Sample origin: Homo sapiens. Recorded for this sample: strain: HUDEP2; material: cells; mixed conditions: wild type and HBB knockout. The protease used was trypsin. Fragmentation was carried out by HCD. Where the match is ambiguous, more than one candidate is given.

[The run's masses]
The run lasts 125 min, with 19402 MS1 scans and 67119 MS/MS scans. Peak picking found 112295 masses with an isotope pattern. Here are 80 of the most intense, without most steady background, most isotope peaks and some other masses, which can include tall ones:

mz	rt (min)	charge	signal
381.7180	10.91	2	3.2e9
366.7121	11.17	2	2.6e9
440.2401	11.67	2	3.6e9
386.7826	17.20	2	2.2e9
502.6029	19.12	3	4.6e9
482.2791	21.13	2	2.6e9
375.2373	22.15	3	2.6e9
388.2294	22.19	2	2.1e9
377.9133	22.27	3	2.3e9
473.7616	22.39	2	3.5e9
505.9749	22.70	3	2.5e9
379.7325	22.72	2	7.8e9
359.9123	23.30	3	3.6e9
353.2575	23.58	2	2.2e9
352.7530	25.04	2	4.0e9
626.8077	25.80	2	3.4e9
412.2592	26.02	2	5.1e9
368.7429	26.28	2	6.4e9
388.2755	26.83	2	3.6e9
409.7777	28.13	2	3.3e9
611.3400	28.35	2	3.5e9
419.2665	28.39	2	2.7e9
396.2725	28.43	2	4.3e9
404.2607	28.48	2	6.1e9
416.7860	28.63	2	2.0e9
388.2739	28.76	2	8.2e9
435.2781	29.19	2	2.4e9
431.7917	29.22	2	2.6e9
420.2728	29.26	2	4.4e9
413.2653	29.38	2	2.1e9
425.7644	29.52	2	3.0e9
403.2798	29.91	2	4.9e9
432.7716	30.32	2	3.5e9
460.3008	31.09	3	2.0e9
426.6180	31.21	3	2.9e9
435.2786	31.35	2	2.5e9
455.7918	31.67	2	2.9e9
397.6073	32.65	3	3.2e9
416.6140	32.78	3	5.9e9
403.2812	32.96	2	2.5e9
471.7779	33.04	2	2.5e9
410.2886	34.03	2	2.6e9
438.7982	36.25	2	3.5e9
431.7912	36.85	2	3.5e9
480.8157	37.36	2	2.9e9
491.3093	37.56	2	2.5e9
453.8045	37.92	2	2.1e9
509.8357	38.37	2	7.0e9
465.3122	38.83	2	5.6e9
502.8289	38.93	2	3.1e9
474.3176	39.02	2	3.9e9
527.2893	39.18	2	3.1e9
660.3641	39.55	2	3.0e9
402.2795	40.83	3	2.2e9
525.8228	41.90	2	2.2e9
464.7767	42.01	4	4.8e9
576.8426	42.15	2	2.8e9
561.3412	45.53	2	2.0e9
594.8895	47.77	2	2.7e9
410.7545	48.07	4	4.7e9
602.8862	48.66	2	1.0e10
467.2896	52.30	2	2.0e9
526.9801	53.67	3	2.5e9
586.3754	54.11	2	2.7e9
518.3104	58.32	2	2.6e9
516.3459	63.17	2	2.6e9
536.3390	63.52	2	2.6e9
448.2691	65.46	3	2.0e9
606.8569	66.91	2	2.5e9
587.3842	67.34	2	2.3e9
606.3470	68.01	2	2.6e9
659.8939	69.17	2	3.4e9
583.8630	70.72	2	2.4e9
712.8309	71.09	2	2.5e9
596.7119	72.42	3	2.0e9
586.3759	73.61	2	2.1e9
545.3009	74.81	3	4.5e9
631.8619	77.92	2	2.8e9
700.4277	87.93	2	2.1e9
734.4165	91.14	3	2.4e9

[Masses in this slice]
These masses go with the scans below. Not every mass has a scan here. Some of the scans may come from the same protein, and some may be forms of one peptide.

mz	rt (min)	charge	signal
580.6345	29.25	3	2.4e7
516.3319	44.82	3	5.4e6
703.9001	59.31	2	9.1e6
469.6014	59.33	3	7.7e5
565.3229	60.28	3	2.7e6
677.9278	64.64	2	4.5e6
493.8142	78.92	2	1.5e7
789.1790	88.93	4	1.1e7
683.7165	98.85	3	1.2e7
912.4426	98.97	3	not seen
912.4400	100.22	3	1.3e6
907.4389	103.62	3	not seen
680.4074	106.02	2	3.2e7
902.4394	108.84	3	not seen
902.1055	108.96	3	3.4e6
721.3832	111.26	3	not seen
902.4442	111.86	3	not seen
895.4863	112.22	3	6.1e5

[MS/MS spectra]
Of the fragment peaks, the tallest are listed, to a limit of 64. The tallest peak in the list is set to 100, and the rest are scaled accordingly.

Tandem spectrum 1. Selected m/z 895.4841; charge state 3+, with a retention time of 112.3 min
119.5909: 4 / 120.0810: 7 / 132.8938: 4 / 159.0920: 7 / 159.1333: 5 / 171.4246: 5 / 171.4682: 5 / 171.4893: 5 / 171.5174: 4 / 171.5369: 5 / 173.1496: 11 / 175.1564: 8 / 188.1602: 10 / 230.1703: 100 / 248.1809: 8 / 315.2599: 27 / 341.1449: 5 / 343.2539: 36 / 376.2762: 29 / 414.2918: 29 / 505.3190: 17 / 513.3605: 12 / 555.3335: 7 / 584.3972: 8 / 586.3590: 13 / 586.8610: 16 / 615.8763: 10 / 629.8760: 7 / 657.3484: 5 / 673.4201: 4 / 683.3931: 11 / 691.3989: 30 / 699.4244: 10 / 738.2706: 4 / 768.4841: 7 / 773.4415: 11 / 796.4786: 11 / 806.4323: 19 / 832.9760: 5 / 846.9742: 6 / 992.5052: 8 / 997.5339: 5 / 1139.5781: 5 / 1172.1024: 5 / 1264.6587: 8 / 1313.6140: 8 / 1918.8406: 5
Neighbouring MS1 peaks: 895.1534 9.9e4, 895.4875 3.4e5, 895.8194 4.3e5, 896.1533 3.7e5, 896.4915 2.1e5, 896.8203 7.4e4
Explained peaks: 376.2762 y1 +K[+229.1629] | 505.3190 y2 +E | 691.3989 y3 +W | 806.4323 y4 +D | 992.5052 y5 +W | 1139.5781 y6 +F | 1313.6140 y7 +C[+71.0371] | 343.2539 b1 +[+229.1629]-I | 414.2918 b2 +A | 513.3605 b3 +V | 584.3972 b4 +A | 699.4244 b5 +D | 586.3590 b7^2 +K[+229.1629]D | 629.8760 b8^2 +S | 773.4415 b10^2 +IC[+71.0371] | 846.9742 b11^2 +F | 997.5339 b13^2 +WD | 315.2599 a1 | 120.0810 imm. F | 159.0920 imm. W | 230.1703 whole tag | 586.8610 b7^2 iso1
Match: [+229.1629]-IAVADK[+229.1629]DSIC[+71.0371]FWDWEK[+229.1629]
How sure: probable

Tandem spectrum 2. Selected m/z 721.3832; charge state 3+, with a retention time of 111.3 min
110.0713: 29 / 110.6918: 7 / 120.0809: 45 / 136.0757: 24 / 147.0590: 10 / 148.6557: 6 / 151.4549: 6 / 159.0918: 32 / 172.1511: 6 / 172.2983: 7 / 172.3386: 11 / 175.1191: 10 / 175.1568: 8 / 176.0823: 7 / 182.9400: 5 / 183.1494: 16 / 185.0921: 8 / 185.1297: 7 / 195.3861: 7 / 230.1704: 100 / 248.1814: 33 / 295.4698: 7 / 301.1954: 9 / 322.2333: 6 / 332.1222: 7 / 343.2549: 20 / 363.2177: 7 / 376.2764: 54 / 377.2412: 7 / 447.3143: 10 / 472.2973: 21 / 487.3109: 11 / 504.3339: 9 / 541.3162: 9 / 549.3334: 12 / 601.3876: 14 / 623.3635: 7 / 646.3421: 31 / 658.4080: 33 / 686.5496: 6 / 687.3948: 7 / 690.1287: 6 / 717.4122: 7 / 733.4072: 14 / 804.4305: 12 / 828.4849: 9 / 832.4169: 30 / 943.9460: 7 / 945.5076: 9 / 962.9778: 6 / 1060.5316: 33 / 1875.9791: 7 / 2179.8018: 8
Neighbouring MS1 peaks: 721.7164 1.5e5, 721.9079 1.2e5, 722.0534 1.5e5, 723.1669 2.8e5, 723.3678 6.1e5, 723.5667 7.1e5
Explained peaks: 376.2764 y1 +K[+229.1629] | 504.3339 y2 +Q | 601.3876 y3 +P | 301.1954 y3^2 | 658.4080 y4 +G | 343.2549 b1 +[+229.1629]-L | 472.2973 b2 +E | 646.3421 b3 +C[+71.0371] | 832.4169 b4 +W | 945.5076 b5 +I | 1060.5316 b6 +D | 487.3109 y2-NH3 | 804.4305 a4 | 159.0918 imm. W | 230.1704 whole tag
Match: [+229.1629]-LEC[+71.0371]WIDPLSM[+15.9949]GPQK[+229.1629]
How sure: probable

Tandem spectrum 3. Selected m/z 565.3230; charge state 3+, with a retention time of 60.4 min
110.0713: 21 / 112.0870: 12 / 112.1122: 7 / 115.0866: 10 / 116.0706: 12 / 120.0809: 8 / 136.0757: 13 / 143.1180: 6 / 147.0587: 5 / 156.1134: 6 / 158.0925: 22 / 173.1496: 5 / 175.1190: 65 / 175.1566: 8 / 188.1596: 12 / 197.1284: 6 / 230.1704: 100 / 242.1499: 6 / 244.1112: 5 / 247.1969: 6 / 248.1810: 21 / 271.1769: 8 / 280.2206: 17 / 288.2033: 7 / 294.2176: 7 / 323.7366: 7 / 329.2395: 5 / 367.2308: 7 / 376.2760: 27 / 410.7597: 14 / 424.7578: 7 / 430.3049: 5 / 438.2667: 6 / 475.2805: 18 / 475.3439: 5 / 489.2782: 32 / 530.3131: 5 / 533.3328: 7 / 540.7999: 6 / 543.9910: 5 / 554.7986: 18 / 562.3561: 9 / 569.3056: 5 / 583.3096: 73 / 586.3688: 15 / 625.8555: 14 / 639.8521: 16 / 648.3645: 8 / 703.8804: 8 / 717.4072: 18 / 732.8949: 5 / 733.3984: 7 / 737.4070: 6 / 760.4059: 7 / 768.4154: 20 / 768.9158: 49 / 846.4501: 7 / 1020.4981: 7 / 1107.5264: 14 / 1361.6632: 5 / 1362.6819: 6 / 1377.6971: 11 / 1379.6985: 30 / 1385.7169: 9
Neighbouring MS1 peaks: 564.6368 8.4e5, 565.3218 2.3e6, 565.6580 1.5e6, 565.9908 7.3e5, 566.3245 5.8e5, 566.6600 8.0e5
Explained peaks: 175.1190 y1 +R | 288.2033 y2 +L | 586.3688 y5 +GLQ | 717.4072 y6 +M | 846.4501 y7 +E | 1020.4981 y8 +C[+71.0371] | 1107.5264 y9 +S | 294.2176 b1^2 +[+229.1629]-K[+229.1629] | 424.7578 b3^2 +SC[+71.0371] | 489.2782 b4^2 +E | 554.7986 b5^2 +M | 583.3096 b6^2 +G | 639.8521 b7^2 +L | 703.8804 b8^2 +Q | 158.0925 y1-NH3 | 271.1769 y2-NH3 | 112.0870 imm. R-NH3 | 230.1704 whole tag
Match: [+229.1629]-K[+229.1629]SC[+71.0371]EMGLQLR
How sure: probable

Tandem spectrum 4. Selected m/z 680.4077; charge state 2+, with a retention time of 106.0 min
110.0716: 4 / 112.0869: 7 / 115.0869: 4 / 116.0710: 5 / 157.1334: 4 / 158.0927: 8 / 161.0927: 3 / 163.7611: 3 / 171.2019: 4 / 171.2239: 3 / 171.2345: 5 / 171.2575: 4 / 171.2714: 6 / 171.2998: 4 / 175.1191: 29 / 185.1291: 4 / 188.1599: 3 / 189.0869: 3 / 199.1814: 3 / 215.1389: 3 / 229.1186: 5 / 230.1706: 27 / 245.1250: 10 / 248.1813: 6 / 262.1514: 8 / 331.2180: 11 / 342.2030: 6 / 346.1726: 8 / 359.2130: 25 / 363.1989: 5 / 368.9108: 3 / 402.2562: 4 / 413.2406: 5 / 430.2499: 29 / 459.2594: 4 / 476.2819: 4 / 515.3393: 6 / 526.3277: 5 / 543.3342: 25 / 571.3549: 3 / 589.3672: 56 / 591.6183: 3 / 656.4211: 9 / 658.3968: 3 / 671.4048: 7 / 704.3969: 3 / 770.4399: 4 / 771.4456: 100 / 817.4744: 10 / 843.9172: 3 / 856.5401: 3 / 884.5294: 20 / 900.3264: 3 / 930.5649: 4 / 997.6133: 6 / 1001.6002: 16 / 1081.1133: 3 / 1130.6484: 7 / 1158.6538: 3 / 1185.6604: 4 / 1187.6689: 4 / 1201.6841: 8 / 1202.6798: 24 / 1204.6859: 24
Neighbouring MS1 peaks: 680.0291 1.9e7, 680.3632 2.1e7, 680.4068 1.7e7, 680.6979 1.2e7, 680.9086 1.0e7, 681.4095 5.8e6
Explained peaks: 175.1191 y1 +R | 262.1514 y2 +S | 363.1989 y3 +T | 476.2819 y4 +I | 589.3672 y5 +I | 704.3969 y6 +D | 817.4744 y7 +L | 930.5649 y8 +I | 1001.6002 y9 +A | 359.2130 b1 +[TMT6plex]-E | 430.2499 b2 +A | 543.3342 b3 +I | 656.4211 b4 +L | 771.4456 b5 +D | 884.5294 b6 +I | 997.6133 b7 +I | 158.0927 y1-NH3 | 245.1250 y2-NH3 | 346.1726 y3-NH3 | 459.2594 y4-NH3 | 571.3549 y5-H2O | 331.2180 a1 | 402.2562 a2 | 515.3393 a3 | 856.5401 a6 | 671.4048 p-H2O^2 | 157.1334 internal AI-CO | 161.0927 internal TS-CO | 185.1291 internal AI | 189.0869 internal TS | 215.1389 internal IT | 229.1186 internal LD | 342.2030 internal ILD | 413.2406 internal AILD | 112.0869 imm. R-NH3 | 230.1706 whole tag
Match: [TMT6plex]-EAILDIITSR
How sure: confident

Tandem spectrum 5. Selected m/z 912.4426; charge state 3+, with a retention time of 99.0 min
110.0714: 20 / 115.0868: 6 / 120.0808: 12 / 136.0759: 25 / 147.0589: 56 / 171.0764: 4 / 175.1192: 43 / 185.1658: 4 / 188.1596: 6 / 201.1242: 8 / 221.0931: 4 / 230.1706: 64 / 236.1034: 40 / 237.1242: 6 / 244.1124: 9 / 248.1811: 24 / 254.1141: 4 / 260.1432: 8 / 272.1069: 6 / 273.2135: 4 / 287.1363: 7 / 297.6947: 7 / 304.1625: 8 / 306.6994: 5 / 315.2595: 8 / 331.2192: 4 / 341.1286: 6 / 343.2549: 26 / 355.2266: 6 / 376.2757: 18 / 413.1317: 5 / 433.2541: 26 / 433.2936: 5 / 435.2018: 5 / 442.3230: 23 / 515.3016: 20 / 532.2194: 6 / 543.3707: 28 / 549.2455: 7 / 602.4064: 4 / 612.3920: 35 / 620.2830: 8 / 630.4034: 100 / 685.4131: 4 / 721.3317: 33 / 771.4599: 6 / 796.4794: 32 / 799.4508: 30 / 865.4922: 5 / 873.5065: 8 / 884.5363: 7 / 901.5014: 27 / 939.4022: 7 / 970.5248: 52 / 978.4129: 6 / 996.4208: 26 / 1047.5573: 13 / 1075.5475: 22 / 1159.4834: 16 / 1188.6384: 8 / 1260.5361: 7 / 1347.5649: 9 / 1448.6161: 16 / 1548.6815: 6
Explained peaks: 175.1192 y1 +R | 304.1625 y2 +E | 435.2018 y3 +M | 549.2455 y4 +N | 620.2830 y5 +A | 721.3317 y6 +T | 939.4022 y7 +W[+31.9898] | 996.4208 y8 +G | 1159.4834 y9 +Y | 1260.5361 y10 +T | 1347.5649 y11 +S | 1448.6161 y12 +T | 343.2549 b1 +[+229.1629]-L | 442.3230 b2 +V | 543.3707 b3 +T | 630.4034 b4 +S | 901.5014 b6 +PC[+71.0371] | 1075.5475 b7 +C[+71.0371] | 1188.6384 b8 +I | 287.1363 y2-NH3 | 532.2194 y4-NH3 | 978.4129 y8-H2O | 612.3920 b4-H2O | 315.2595 a1 | 602.4064 a4 | 873.5065 a6 | 1047.5573 a7 | 201.1242 internal VT | 221.0931 internal YG | 244.1124 internal PC[+71.0371]-CO | 272.1069 internal PC[+71.0371] | 136.0759 imm. Y | 230.1706 whole tag
Match: [+229.1629]-LVTSPC[+71.0371]C[+71.0371]IVTSTYGW[+31.9898]TANMER
How sure: possible

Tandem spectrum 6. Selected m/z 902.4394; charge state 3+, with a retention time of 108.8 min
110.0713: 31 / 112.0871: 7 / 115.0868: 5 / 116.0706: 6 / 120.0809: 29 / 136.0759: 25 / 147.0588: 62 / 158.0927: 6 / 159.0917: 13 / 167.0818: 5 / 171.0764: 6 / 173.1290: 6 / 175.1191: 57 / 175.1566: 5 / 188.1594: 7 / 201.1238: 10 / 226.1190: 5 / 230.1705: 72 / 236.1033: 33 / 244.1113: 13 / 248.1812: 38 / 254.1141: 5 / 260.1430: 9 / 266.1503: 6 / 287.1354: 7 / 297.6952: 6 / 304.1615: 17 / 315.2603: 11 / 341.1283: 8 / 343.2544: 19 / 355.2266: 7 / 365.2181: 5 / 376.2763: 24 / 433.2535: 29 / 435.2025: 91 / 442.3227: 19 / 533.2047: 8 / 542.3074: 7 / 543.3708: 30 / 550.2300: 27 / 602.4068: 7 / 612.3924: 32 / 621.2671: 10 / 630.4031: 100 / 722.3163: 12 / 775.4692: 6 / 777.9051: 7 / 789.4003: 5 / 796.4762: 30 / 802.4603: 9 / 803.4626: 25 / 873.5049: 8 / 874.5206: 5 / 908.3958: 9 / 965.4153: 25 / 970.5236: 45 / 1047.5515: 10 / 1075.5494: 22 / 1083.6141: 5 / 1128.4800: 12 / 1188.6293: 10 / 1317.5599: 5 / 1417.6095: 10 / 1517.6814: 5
Explained peaks: 175.1191 y1 +R | 304.1615 y2 +E | 435.2025 y3 +M | 550.2300 y4 +N[+0.9840] | 621.2671 y5 +A | 722.3163 y6 +T | 908.3958 y7 +W | 965.4153 y8 +G | 1128.4800 y9 +Y | 1417.6095 y12 +TST | 343.2544 b1 +[+229.1629]-L | 442.3227 b2 +V | 543.3708 b3 +T | 630.4031 b4 +S | 1075.5494 b7 +PC[+71.0371]C[+71.0371] | 1188.6293 b8 +I | 158.0927 y1-NH3 | 287.1354 y2-NH3 | 533.2047 y4-NH3 | 612.3924 b4-H2O | 315.2603 a1 | 602.4068 a4 | 1047.5515 a7 | 173.1290 internal VT-CO | 201.1238 internal VT | 112.0871 imm. R-NH3 | 136.0759 imm. Y | 159.0917 imm. W | 230.1705 whole tag
Match: [+229.1629]-LVTSPC[+71.0371]C[+71.0371]IVTSTYGWTAN[+0.9840]MER as its M+1 isotope
How sure: probable

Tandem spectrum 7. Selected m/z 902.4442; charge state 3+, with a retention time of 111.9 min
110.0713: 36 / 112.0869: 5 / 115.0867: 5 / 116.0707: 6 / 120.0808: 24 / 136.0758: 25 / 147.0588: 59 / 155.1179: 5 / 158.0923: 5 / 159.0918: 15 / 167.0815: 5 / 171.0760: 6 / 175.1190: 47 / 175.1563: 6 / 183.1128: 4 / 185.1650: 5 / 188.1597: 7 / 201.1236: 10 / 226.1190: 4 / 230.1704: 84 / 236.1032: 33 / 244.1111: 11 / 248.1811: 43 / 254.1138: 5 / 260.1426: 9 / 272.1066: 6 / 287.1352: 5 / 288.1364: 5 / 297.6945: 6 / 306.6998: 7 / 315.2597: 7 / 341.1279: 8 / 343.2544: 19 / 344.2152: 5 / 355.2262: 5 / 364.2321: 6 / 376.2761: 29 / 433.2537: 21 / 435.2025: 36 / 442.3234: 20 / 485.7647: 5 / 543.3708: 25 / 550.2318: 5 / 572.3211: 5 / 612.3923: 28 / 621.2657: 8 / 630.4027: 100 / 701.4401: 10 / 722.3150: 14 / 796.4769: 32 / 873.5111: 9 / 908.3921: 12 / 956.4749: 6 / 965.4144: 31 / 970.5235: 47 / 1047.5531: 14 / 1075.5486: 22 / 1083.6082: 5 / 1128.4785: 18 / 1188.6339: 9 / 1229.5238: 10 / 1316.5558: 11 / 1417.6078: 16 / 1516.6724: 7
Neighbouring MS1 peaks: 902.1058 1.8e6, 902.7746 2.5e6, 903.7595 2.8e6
Explained peaks: 175.1190 y1 +R | 435.2025 y3 +ME | 550.2318 y4 +N[+0.9840] | 621.2657 y5 +A | 722.3150 y6 +T | 908.3921 y7 +W | 965.4144 y8 +G | 1128.4785 y9 +Y | 1229.5238 y10 +T | 1316.5558 y11 +S | 1417.6078 y12 +T | 1516.6724 y13 +V | 343.2544 b1 +[+229.1629]-L | 442.3234 b2 +V | 543.3708 b3 +T | 630.4027 b4 +S | 1075.5486 b7 +PC[+71.0371]C[+71.0371] | 1188.6339 b8 +I | 158.0923 y1-NH3 | 287.1352 y2-NH3 | 612.3923 b4-H2O | 315.2597 a1 | 1047.5531 a7 | 183.1128 internal VT-H2O | 201.1236 internal VT | 244.1111 internal PC[+71.0371]-CO | 260.1426 internal C[+71.0371]I-CO | 272.1066 internal PC[+71.0371] | 288.1364 internal C[+71.0371]I | 112.0869 imm. R-NH3 | 136.0758 imm. Y | 159.0918 imm. W | 230.1704 whole tag
Match: [+229.1629]-LVTSPC[+71.0371]C[+71.0371]IVTSTYGWTAN[+0.9840]MER as its M+1 isotope
How sure: probable

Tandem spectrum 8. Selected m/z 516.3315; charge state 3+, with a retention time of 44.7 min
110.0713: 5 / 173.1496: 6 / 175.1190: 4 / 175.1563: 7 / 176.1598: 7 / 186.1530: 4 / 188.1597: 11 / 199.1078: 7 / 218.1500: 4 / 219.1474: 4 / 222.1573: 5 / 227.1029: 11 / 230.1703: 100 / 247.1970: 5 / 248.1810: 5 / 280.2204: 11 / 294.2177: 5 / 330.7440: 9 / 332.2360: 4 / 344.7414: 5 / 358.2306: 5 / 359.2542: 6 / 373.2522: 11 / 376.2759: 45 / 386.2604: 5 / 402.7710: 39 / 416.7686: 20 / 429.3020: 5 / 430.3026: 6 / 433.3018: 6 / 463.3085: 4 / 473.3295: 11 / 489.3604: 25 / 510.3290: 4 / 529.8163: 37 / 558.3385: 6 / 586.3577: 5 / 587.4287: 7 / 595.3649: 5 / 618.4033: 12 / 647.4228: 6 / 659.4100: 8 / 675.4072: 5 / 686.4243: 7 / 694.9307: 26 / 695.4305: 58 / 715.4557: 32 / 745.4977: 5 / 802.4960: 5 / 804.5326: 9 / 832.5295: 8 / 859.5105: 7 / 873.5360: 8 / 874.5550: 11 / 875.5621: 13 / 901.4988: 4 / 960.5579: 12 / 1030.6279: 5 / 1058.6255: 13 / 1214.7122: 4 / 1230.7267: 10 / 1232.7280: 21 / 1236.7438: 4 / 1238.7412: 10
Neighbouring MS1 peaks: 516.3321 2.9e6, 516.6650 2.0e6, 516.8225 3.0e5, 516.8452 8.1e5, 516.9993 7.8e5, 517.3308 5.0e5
Explained peaks: 376.2759 y1 +K[TMT6plex] | 489.3604 y2 +I | 618.4033 y3 +E | 715.4557 y4 +P | 358.2306 y4^2 | 859.5105 y6 +GS | 960.5579 y7 +T | 587.4287 b1 +[TMT6plex]-K[TMT6plex] | 294.2177 b1^2 | 344.7414 b2^2 +T | 745.4977 b3 +G | 373.2522 b3^2 | 832.5295 b4 +S | 416.7686 b4^2 | 1058.6255 b6 +PE | 529.8163 b6^2 | 586.3577 b7^2 +I | 804.5326 a4 | 1030.6279 a6 | 510.3290 p-H2O^3 | 230.1703 whole tag
Match: [TMT6plex]-K[TMT6plex]TGSPEIK[TMT6plex]
How sure: confident

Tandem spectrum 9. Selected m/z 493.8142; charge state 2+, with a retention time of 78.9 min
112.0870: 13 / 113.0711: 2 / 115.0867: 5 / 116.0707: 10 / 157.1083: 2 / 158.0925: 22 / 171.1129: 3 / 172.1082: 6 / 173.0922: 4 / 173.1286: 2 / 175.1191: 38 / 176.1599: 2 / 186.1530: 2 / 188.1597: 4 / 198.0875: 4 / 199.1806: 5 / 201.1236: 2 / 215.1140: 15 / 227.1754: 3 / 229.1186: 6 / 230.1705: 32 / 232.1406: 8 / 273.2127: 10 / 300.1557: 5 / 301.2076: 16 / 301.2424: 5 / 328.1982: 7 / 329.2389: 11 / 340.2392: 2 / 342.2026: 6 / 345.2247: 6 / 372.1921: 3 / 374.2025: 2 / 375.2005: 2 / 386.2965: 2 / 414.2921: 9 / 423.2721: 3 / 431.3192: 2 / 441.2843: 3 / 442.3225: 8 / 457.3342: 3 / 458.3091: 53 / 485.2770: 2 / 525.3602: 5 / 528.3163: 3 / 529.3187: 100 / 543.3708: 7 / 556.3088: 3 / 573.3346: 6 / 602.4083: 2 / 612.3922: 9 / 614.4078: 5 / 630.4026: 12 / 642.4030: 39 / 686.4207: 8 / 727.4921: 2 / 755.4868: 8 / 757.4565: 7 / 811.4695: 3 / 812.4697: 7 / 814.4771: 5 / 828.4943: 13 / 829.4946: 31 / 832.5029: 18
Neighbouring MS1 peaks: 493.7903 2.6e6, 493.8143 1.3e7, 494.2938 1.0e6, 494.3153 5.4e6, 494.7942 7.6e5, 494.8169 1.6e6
Explained peaks: 175.1191 y1 +R | 232.1406 y2 +G | 345.2247 y3 +I | 458.3091 y4 +L | 573.3346 y5 +D | 686.4207 y6 +I | 301.2076 b1 +[TMT6plex]-A | 414.2921 b2 +I | 529.3187 b3 +D | 642.4030 b4 +L | 755.4868 b5 +I | 157.1083 y1-H2O | 158.0925 y1-NH3 | 215.1140 y2-NH3 | 328.1982 y3-NH3 | 441.2843 y4-NH3 | 556.3088 y5-NH3 | 273.2127 a1 | 386.2965 a2 | 614.4078 a4 | 727.4921 a5 | 171.1129 internal IG | 199.1806 internal LI-CO | 201.1236 internal ID-CO | 227.1754 internal LI | 229.1186 internal ID | 342.2026 internal IDL | 112.0870 imm. R-NH3 | 230.1705 whole tag
Match: [TMT6plex]-AIDLIGR
How sure: possible
Also possible: [TMT6plex]-ALDLLGR [possible]; [TMT6plex]-AIDLLGR [unlikely]
The I/L forms fit the peaks equally well.

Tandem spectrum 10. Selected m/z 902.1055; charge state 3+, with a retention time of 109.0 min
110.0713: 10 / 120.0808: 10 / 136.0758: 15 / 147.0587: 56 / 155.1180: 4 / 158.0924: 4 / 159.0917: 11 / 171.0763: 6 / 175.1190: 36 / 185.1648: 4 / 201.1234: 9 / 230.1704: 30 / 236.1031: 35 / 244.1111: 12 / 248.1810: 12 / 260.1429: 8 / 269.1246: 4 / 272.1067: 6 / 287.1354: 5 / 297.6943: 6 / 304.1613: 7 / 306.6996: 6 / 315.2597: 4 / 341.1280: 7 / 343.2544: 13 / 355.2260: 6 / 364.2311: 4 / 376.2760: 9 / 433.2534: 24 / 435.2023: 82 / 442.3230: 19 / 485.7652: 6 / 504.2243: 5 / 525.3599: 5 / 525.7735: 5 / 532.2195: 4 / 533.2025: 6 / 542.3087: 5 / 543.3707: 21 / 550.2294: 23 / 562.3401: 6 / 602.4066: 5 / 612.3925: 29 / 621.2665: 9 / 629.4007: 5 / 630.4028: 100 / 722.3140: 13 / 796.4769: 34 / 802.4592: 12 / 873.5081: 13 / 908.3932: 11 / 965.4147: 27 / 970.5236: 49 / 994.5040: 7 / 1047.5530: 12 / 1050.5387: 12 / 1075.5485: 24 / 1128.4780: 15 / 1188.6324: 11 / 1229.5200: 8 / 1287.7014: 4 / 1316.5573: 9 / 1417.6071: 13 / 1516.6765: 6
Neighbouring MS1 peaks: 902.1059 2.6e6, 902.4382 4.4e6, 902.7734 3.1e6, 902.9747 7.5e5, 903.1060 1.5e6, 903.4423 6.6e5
Explained peaks: 175.1190 y1 +R | 304.1613 y2 +E | 435.2023 y3 +M | 550.2294 y4 +N[+0.9840] | 621.2665 y5 +A | 722.3140 y6 +T | 908.3932 y7 +W | 965.4147 y8 +G | 1128.4780 y9 +Y | 1229.5200 y10 +T | 1316.5573 y11 +S | 1417.6071 y12 +T | 1516.6765 y13 +V | 343.2544 b1 +[+229.1629]-L | 442.3230 b2 +V | 543.3707 b3 +T | 630.4028 b4 +S | 1075.5485 b7 +PC[+71.0371]C[+71.0371] | 1188.6324 b8 +I | 1287.7014 b9 +V | 158.0924 y1-NH3 | 287.1354 y2-NH3 | 532.2195 y4-H2O | 533.2025 y4-NH3 | 525.3599 b3-H2O | 612.3925 b4-H2O | 315.2597 a1 | 602.4066 a4 | 1047.5530 a7 | 201.1234 internal VT | 244.1111 internal PC[+71.0371]-CO | 272.1067 internal PC[+71.0371] | 136.0758 imm. Y | 159.0917 imm. W | 230.1704 whole tag
Match: [+229.1629]-LVTSPC[+71.0371]C[+71.0371]IVTSTYGWTAN[+0.9840]MER
How sure: probable

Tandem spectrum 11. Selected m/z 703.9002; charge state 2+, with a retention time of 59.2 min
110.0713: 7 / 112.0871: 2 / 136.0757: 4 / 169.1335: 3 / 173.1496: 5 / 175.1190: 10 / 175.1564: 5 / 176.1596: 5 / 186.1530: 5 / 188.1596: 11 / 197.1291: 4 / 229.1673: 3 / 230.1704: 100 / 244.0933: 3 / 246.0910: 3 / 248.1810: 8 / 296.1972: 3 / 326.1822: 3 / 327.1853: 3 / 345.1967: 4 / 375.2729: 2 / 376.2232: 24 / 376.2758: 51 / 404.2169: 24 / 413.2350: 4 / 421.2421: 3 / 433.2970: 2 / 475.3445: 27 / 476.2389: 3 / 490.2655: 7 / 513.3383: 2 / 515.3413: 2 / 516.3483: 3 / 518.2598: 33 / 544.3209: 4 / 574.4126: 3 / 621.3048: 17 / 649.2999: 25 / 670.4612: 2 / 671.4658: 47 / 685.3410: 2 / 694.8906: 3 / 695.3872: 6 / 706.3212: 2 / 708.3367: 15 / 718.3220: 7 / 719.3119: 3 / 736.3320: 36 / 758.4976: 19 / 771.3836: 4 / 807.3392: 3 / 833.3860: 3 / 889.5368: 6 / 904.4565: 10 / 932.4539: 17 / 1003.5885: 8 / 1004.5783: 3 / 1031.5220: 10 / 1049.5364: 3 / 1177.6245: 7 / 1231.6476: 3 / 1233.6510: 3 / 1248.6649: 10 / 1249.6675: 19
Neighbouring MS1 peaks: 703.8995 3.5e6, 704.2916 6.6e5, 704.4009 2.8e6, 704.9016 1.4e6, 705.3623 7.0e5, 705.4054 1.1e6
Explained peaks: 376.2758 y1 +K[+229.1629] | 475.3445 y2 +V | 574.4126 y3 +V | 671.4658 y4 +P | 758.4976 y5 +S | 889.5368 y6 +M | 1003.5885 y7 +N | 404.2169 b1 +[+229.1629]-C[+71.0371] | 518.2598 b2 +N | 649.2999 b3 +M | 736.3320 b4 +S | 833.3860 b5 +P | 932.4539 b6 +V | 1031.5220 b7 +V | 718.3220 b4-H2O | 719.3119 b4-NH3 | 376.2232 a1 | 490.2655 a2 | 621.3048 a3 | 708.3367 a4 | 904.4565 a6 | 694.8906 p-H2O^2 | 695.3872 p-NH3^2 | 169.1335 internal PV-CO | 197.1291 internal PV | 246.0910 internal NM | 296.1972 internal PVV | 230.1704 whole tag
Match: [+229.1629]-C[+71.0371]NMSPVVK[+229.1629]
How sure: probable

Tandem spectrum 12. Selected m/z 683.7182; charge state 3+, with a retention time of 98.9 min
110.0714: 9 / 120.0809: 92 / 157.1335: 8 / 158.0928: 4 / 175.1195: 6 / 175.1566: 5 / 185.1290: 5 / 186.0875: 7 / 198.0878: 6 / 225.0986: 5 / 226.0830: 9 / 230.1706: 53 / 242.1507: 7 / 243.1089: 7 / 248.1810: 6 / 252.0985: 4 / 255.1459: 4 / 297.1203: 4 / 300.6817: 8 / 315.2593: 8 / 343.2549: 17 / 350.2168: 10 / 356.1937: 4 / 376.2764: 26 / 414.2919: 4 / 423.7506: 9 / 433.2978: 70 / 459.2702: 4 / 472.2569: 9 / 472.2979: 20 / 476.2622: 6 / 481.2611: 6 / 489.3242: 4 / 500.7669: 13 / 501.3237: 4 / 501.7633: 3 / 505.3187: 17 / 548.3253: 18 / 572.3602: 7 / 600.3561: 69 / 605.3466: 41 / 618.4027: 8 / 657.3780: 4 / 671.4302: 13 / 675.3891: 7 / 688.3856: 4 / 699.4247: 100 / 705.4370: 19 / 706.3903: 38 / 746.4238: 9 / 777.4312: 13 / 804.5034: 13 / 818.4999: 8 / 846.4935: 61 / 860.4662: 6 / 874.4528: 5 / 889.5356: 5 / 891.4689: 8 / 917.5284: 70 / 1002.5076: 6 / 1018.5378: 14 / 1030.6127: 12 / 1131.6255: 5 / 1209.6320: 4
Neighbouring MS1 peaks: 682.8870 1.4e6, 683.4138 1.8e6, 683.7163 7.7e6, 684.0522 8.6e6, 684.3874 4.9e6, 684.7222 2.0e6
Explained peaks: 376.2764 y1 +K[TMT6plex] | 433.2978 y2 +G | 548.3253 y3 +D | 605.3466 y4 +G | 706.3903 y5 +T | 777.4312 y6 +A | 891.4689 y7 +N | 343.2549 b1 +[TMT6plex]-I | 472.2979 b2 +E | 600.3561 b3 +Q | 699.4247 b4 +V | 846.4935 b5 +F | 917.5284 b6 +A | 1030.6127 b7 +L | 688.3856 y5-H2O | 874.4528 y7-NH3 | 1002.5076 y8-NH3 | 315.2593 a1 | 572.3602 a3 | 671.4302 a4 | 818.4999 a5 | 889.5356 a6 | 157.1335 internal AL-CO | 158.0928 internal NA-CO | 185.1290 internal AL | 186.0875 internal NA | 242.1507 internal LQ | 243.1089 internal QN | 356.1937 internal LQN | 120.0809 imm. F | 230.1706 whole tag
Match: [TMT6plex]-IEQVFALQNATGDGK[TMT6plex]
How sure: confident

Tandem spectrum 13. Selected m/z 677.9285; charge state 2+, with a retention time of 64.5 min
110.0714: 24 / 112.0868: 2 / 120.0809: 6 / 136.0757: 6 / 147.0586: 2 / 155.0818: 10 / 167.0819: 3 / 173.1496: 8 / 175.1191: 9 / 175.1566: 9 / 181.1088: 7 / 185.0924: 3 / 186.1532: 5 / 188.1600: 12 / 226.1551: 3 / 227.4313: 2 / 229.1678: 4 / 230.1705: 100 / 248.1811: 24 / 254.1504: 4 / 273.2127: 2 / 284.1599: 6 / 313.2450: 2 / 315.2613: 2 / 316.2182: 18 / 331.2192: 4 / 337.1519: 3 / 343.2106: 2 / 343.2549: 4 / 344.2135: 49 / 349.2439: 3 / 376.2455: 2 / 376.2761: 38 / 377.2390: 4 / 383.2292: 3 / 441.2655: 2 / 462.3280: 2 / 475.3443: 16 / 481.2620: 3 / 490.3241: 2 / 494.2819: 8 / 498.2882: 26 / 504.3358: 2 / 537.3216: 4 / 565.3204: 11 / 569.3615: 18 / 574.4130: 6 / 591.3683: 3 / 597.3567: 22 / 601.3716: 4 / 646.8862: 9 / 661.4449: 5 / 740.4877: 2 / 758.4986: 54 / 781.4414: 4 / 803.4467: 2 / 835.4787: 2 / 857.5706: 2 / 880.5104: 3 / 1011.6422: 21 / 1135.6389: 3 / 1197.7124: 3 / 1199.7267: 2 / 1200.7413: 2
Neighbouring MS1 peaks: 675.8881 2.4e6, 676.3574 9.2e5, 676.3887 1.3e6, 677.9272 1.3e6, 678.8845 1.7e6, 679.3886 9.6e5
Explained peaks: 376.2761 y1 +K[TMT6plex] | 475.3443 y2 +V | 574.4130 y3 +V | 661.4449 y4 +S | 758.4986 y5 +P | 857.5706 y6 +V | 1011.6422 y8 +PG | 344.2135 b1 +[TMT6plex]-N | 441.2655 b2 +P | 498.2882 b3 +G | 597.3567 b4 +V | 781.4414 b6 +PS | 880.5104 b7 +V | 740.4877 y5-H2O | 481.2620 b3-NH3 | 316.2182 a1 | 569.3615 a4 | 155.0818 internal PG | 167.0819 internal PS-H2O | 185.0924 internal PS | 254.1504 internal PGV | 284.1599 internal VPS | 383.2292 internal VPSV | 230.1705 whole tag
Match: [TMT6plex]-NPGVPSVVK[TMT6plex]
How sure: confident

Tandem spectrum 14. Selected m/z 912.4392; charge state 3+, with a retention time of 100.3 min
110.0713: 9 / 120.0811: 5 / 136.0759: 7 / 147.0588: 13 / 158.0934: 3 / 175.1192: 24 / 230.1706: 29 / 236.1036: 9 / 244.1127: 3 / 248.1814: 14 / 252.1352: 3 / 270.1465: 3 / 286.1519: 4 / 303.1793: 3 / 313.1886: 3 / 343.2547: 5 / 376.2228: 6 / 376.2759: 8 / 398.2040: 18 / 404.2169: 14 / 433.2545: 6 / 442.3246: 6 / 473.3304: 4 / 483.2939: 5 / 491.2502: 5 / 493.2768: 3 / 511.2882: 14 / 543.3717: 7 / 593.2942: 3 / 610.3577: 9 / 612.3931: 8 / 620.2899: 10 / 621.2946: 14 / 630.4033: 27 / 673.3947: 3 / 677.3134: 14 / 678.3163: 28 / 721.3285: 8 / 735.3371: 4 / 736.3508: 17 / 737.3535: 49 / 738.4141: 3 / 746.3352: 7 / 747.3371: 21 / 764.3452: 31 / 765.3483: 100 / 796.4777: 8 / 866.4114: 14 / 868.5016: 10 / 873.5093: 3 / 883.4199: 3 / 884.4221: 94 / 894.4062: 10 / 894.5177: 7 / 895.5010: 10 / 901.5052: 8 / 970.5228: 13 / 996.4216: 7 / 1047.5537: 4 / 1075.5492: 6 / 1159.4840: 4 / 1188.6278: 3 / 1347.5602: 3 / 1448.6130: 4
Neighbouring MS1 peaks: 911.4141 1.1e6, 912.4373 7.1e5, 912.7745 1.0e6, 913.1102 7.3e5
Explained peaks: 175.1192 y1 +R | 721.3285 y6 | 996.4216 y8 +GW[+31.9898] | 1159.4840 y9 +Y | 1347.5602 y11 +ST | 1448.6130 y12 +T | 343.2547 b1 +[+229.1629]-L | 442.3246 b2 +V | 543.3717 b3 +T | 630.4033 b4 +S | 901.5052 b6 +PC[+71.0371] | 1075.5492 b7 +C[+71.0371] | 1188.6278 b8 +I | 158.0934 y1-NH3 | 286.1519 y2-H2O | 612.3931 b4-H2O | 873.5093 a6 | 1047.5537 a7 | 136.0759 imm. Y | 230.1706 whole tag
Match: [+229.1629]-LVTSPC[+71.0371]C[+71.0371]IVTSTYGW[+31.9898]TANMER
How sure: possible

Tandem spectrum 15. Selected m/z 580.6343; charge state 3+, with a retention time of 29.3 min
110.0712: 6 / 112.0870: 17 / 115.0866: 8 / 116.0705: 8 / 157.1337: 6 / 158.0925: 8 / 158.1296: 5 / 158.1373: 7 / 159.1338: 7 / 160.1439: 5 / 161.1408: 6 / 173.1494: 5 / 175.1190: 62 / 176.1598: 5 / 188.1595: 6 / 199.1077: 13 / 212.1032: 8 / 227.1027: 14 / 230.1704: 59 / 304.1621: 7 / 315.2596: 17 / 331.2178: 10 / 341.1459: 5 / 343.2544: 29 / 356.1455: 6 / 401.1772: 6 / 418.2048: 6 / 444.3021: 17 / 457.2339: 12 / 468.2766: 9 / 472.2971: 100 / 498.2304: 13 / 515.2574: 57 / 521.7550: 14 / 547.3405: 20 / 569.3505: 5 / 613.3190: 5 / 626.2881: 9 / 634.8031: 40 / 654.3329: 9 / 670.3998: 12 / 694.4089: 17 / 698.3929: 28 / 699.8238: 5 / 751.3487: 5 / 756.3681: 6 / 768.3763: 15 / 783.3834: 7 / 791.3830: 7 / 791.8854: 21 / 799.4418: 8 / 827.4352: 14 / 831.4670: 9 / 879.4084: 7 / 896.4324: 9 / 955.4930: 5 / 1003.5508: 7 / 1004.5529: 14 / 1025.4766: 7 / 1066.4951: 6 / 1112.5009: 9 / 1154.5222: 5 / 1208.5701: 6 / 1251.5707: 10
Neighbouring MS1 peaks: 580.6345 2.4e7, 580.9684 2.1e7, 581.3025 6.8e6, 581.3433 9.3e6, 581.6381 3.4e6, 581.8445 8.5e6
Explained peaks: 175.1190 y1 +R | 304.1621 y2 +E | 418.2048 y3 +N | 515.2574 y4 +P | 457.2339 y7^2 +QNR | 521.7550 y8^2 +E | 634.8031 y10^2 +PE | 343.2544 b1 +[TMT6plex]-L | 472.2971 b2 +E | 569.3505 b3 +P | 698.3929 b4 +E | 827.4352 b5 +E | 955.4930 b6 +Q | 613.3190 b8^2 +NR | 158.0925 y1-NH3 | 401.1772 y3-NH3 | 498.2304 y4-NH3 | 654.3329 y5-NH3 | 768.3763 y6-NH3 | 896.4324 y7-NH3 | 1025.4766 y8-NH3 | 1154.5222 y9-NH3 | 1251.5707 y10-NH3 | 626.2881 y10-NH3^2 | 315.2596 a1 | 444.3021 a2 | 670.3998 a4 | 799.4418 a5 | 199.1077 internal EP-CO | 212.1032 internal PN | 227.1027 internal EP | 341.1459 internal PNE | 356.1455 internal EPE | 112.0870 imm. R-NH3 | 230.1704 whole tag
Match: [TMT6plex]-LEPEEQNRPNER
How sure: confident

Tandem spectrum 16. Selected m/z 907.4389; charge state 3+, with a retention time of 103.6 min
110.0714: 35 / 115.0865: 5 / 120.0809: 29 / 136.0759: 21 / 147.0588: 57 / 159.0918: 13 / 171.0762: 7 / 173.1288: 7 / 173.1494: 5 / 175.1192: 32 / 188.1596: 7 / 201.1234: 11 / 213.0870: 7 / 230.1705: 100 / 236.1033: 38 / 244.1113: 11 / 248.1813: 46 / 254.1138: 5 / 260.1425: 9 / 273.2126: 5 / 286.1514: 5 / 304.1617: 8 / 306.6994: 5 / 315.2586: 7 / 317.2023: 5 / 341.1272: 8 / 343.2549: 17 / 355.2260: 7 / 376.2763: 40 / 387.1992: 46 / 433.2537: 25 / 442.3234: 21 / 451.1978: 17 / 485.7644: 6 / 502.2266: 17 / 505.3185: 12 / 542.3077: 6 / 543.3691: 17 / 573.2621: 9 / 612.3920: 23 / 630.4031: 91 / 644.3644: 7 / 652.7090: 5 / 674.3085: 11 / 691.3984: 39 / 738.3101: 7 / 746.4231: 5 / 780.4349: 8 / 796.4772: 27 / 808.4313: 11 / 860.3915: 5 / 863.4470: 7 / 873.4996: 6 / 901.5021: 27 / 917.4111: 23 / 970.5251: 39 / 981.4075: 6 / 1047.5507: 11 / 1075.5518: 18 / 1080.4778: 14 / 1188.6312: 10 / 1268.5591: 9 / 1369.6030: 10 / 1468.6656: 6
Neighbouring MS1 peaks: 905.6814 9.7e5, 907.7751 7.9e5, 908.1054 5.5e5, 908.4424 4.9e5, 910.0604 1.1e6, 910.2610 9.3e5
Compared with scan 10, this peptide measures about 16.00 Da heavier. Recurring here: that scan's b1, b2, b3, b4, b7, b8, y1 and y2. Shifted by that mass: scan 10's y3 to 451.1978, y6 to 738.3101, y8 to 981.4075.
Explained peaks: 175.1192 y1 +R | 304.1617 y2 +E | 451.1978 y3 +M[+15.9949] | 738.3101 y6 +TAN[+0.9840] | 981.4075 y8 +GW | 343.2549 b1 +[+229.1629]-L | 442.3234 b2 +V | 543.3691 b3 +T | 630.4031 b4 +S | 901.5021 b6 +PC[+71.0371] | 1075.5518 b7 +C[+71.0371] | 1188.6312 b8 +I | 286.1514 y2-H2O | 387.1992 y3-CH4SO | 502.2266 y4-CH4SO | 573.2621 y5-CH4SO | 674.3085 y6-CH4SO | 860.3915 y7-CH4SO | 917.4111 y8-CH4SO | 1080.4778 y9-CH4SO | 1268.5591 y11-CH4SO | 1369.6030 y12-CH4SO | 1468.6656 y13-CH4SO | 612.3920 b4-H2O | 315.2586 a1 | 1047.5507 a7 | 136.0759 imm. Y | 159.0918 imm. W | 230.1705 whole tag
Match: [+229.1629]-LVTSPC[+71.0371]C[+71.0371]IVTSTYGWTAN[+0.9840]M[+15.9949]ER
How sure: probable

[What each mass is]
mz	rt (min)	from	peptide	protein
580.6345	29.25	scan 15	[TMT6plex]-LEPEEQNRPNER	NSD3
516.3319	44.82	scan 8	[TMT6plex]-K[TMT6plex]TGSPEIK[TMT6plex]	NSD3
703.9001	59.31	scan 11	[+229.1629]-C[+71.0371]NMSPVVK[+229.1629]	NSD3
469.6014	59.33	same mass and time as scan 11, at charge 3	[+229.1629]-C[+71.0371]NMSPVVK[+229.1629]	NSD3
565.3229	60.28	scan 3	[+229.1629]-K[+229.1629]SC[+71.0371]EMGLQLR	EXOSC4
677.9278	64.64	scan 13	[TMT6plex]-NPGVPSVVK[TMT6plex]	RPTOR
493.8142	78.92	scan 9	[TMT6plex]-AIDLIGR (I or L uncertain)	RPTOR (or a close relative)
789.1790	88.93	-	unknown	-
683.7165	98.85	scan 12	[TMT6plex]-IEQVFALQNATGDGK[TMT6plex]	NSD3
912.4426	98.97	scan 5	[+229.1629]-LVTSPC[+71.0371]C[+71.0371]IVTSTYGW[+31.9898]TANMER (only a guess)	HSP90AA1, if the peptide is right
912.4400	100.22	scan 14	[+229.1629]-LVTSPC[+71.0371]C[+71.0371]IVTSTYGW[+31.9898]TANMER (only a guess)	HSP90AA1, if the peptide is right
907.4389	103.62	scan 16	[+229.1629]-LVTSPC[+71.0371]C[+71.0371]IVTSTYGWTAN[+0.9840]M[+15.9949]ER	HSP90AA1
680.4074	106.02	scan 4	[TMT6plex]-EAILDIITSR	ANXA6
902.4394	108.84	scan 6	[+229.1629]-LVTSPC[+71.0371]C[+71.0371]IVTSTYGWTAN[+0.9840]MER as its M+1 isotope	HSP90AA1
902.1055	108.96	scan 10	[+229.1629]-LVTSPC[+71.0371]C[+71.0371]IVTSTYGWTAN[+0.9840]MER	HSP90AA1
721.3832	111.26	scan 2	[+229.1629]-LEC[+71.0371]WIDPLSM[+15.9949]GPQK[+229.1629]	RPTOR
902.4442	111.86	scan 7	[+229.1629]-LVTSPC[+71.0371]C[+71.0371]IVTSTYGWTAN[+0.9840]MER as its M+1 isotope	HSP90AA1
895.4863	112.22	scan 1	[+229.1629]-IAVADK[+229.1629]DSIC[+71.0371]FWDWEK[+229.1629]	RPTOR

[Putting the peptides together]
- Scans 1, 2, 9 and 13: 4 peptides of Regulatory-associated protein of mTOR (RPTOR, Q8N122). These scans cover residues 84-97, 449-455, 1022-1030 and 1038-1053 of its 1335 residues. 1 of the peptides could also come from a close relative.
- Scans 8, 11, 12 and 15: 4 peptides of Histone-lysine N-methyltransferase NSD3 (NSD3, Q9BZ95). These scans cover residues 147-154, 219-230 and 495-517 of its 1437 residues.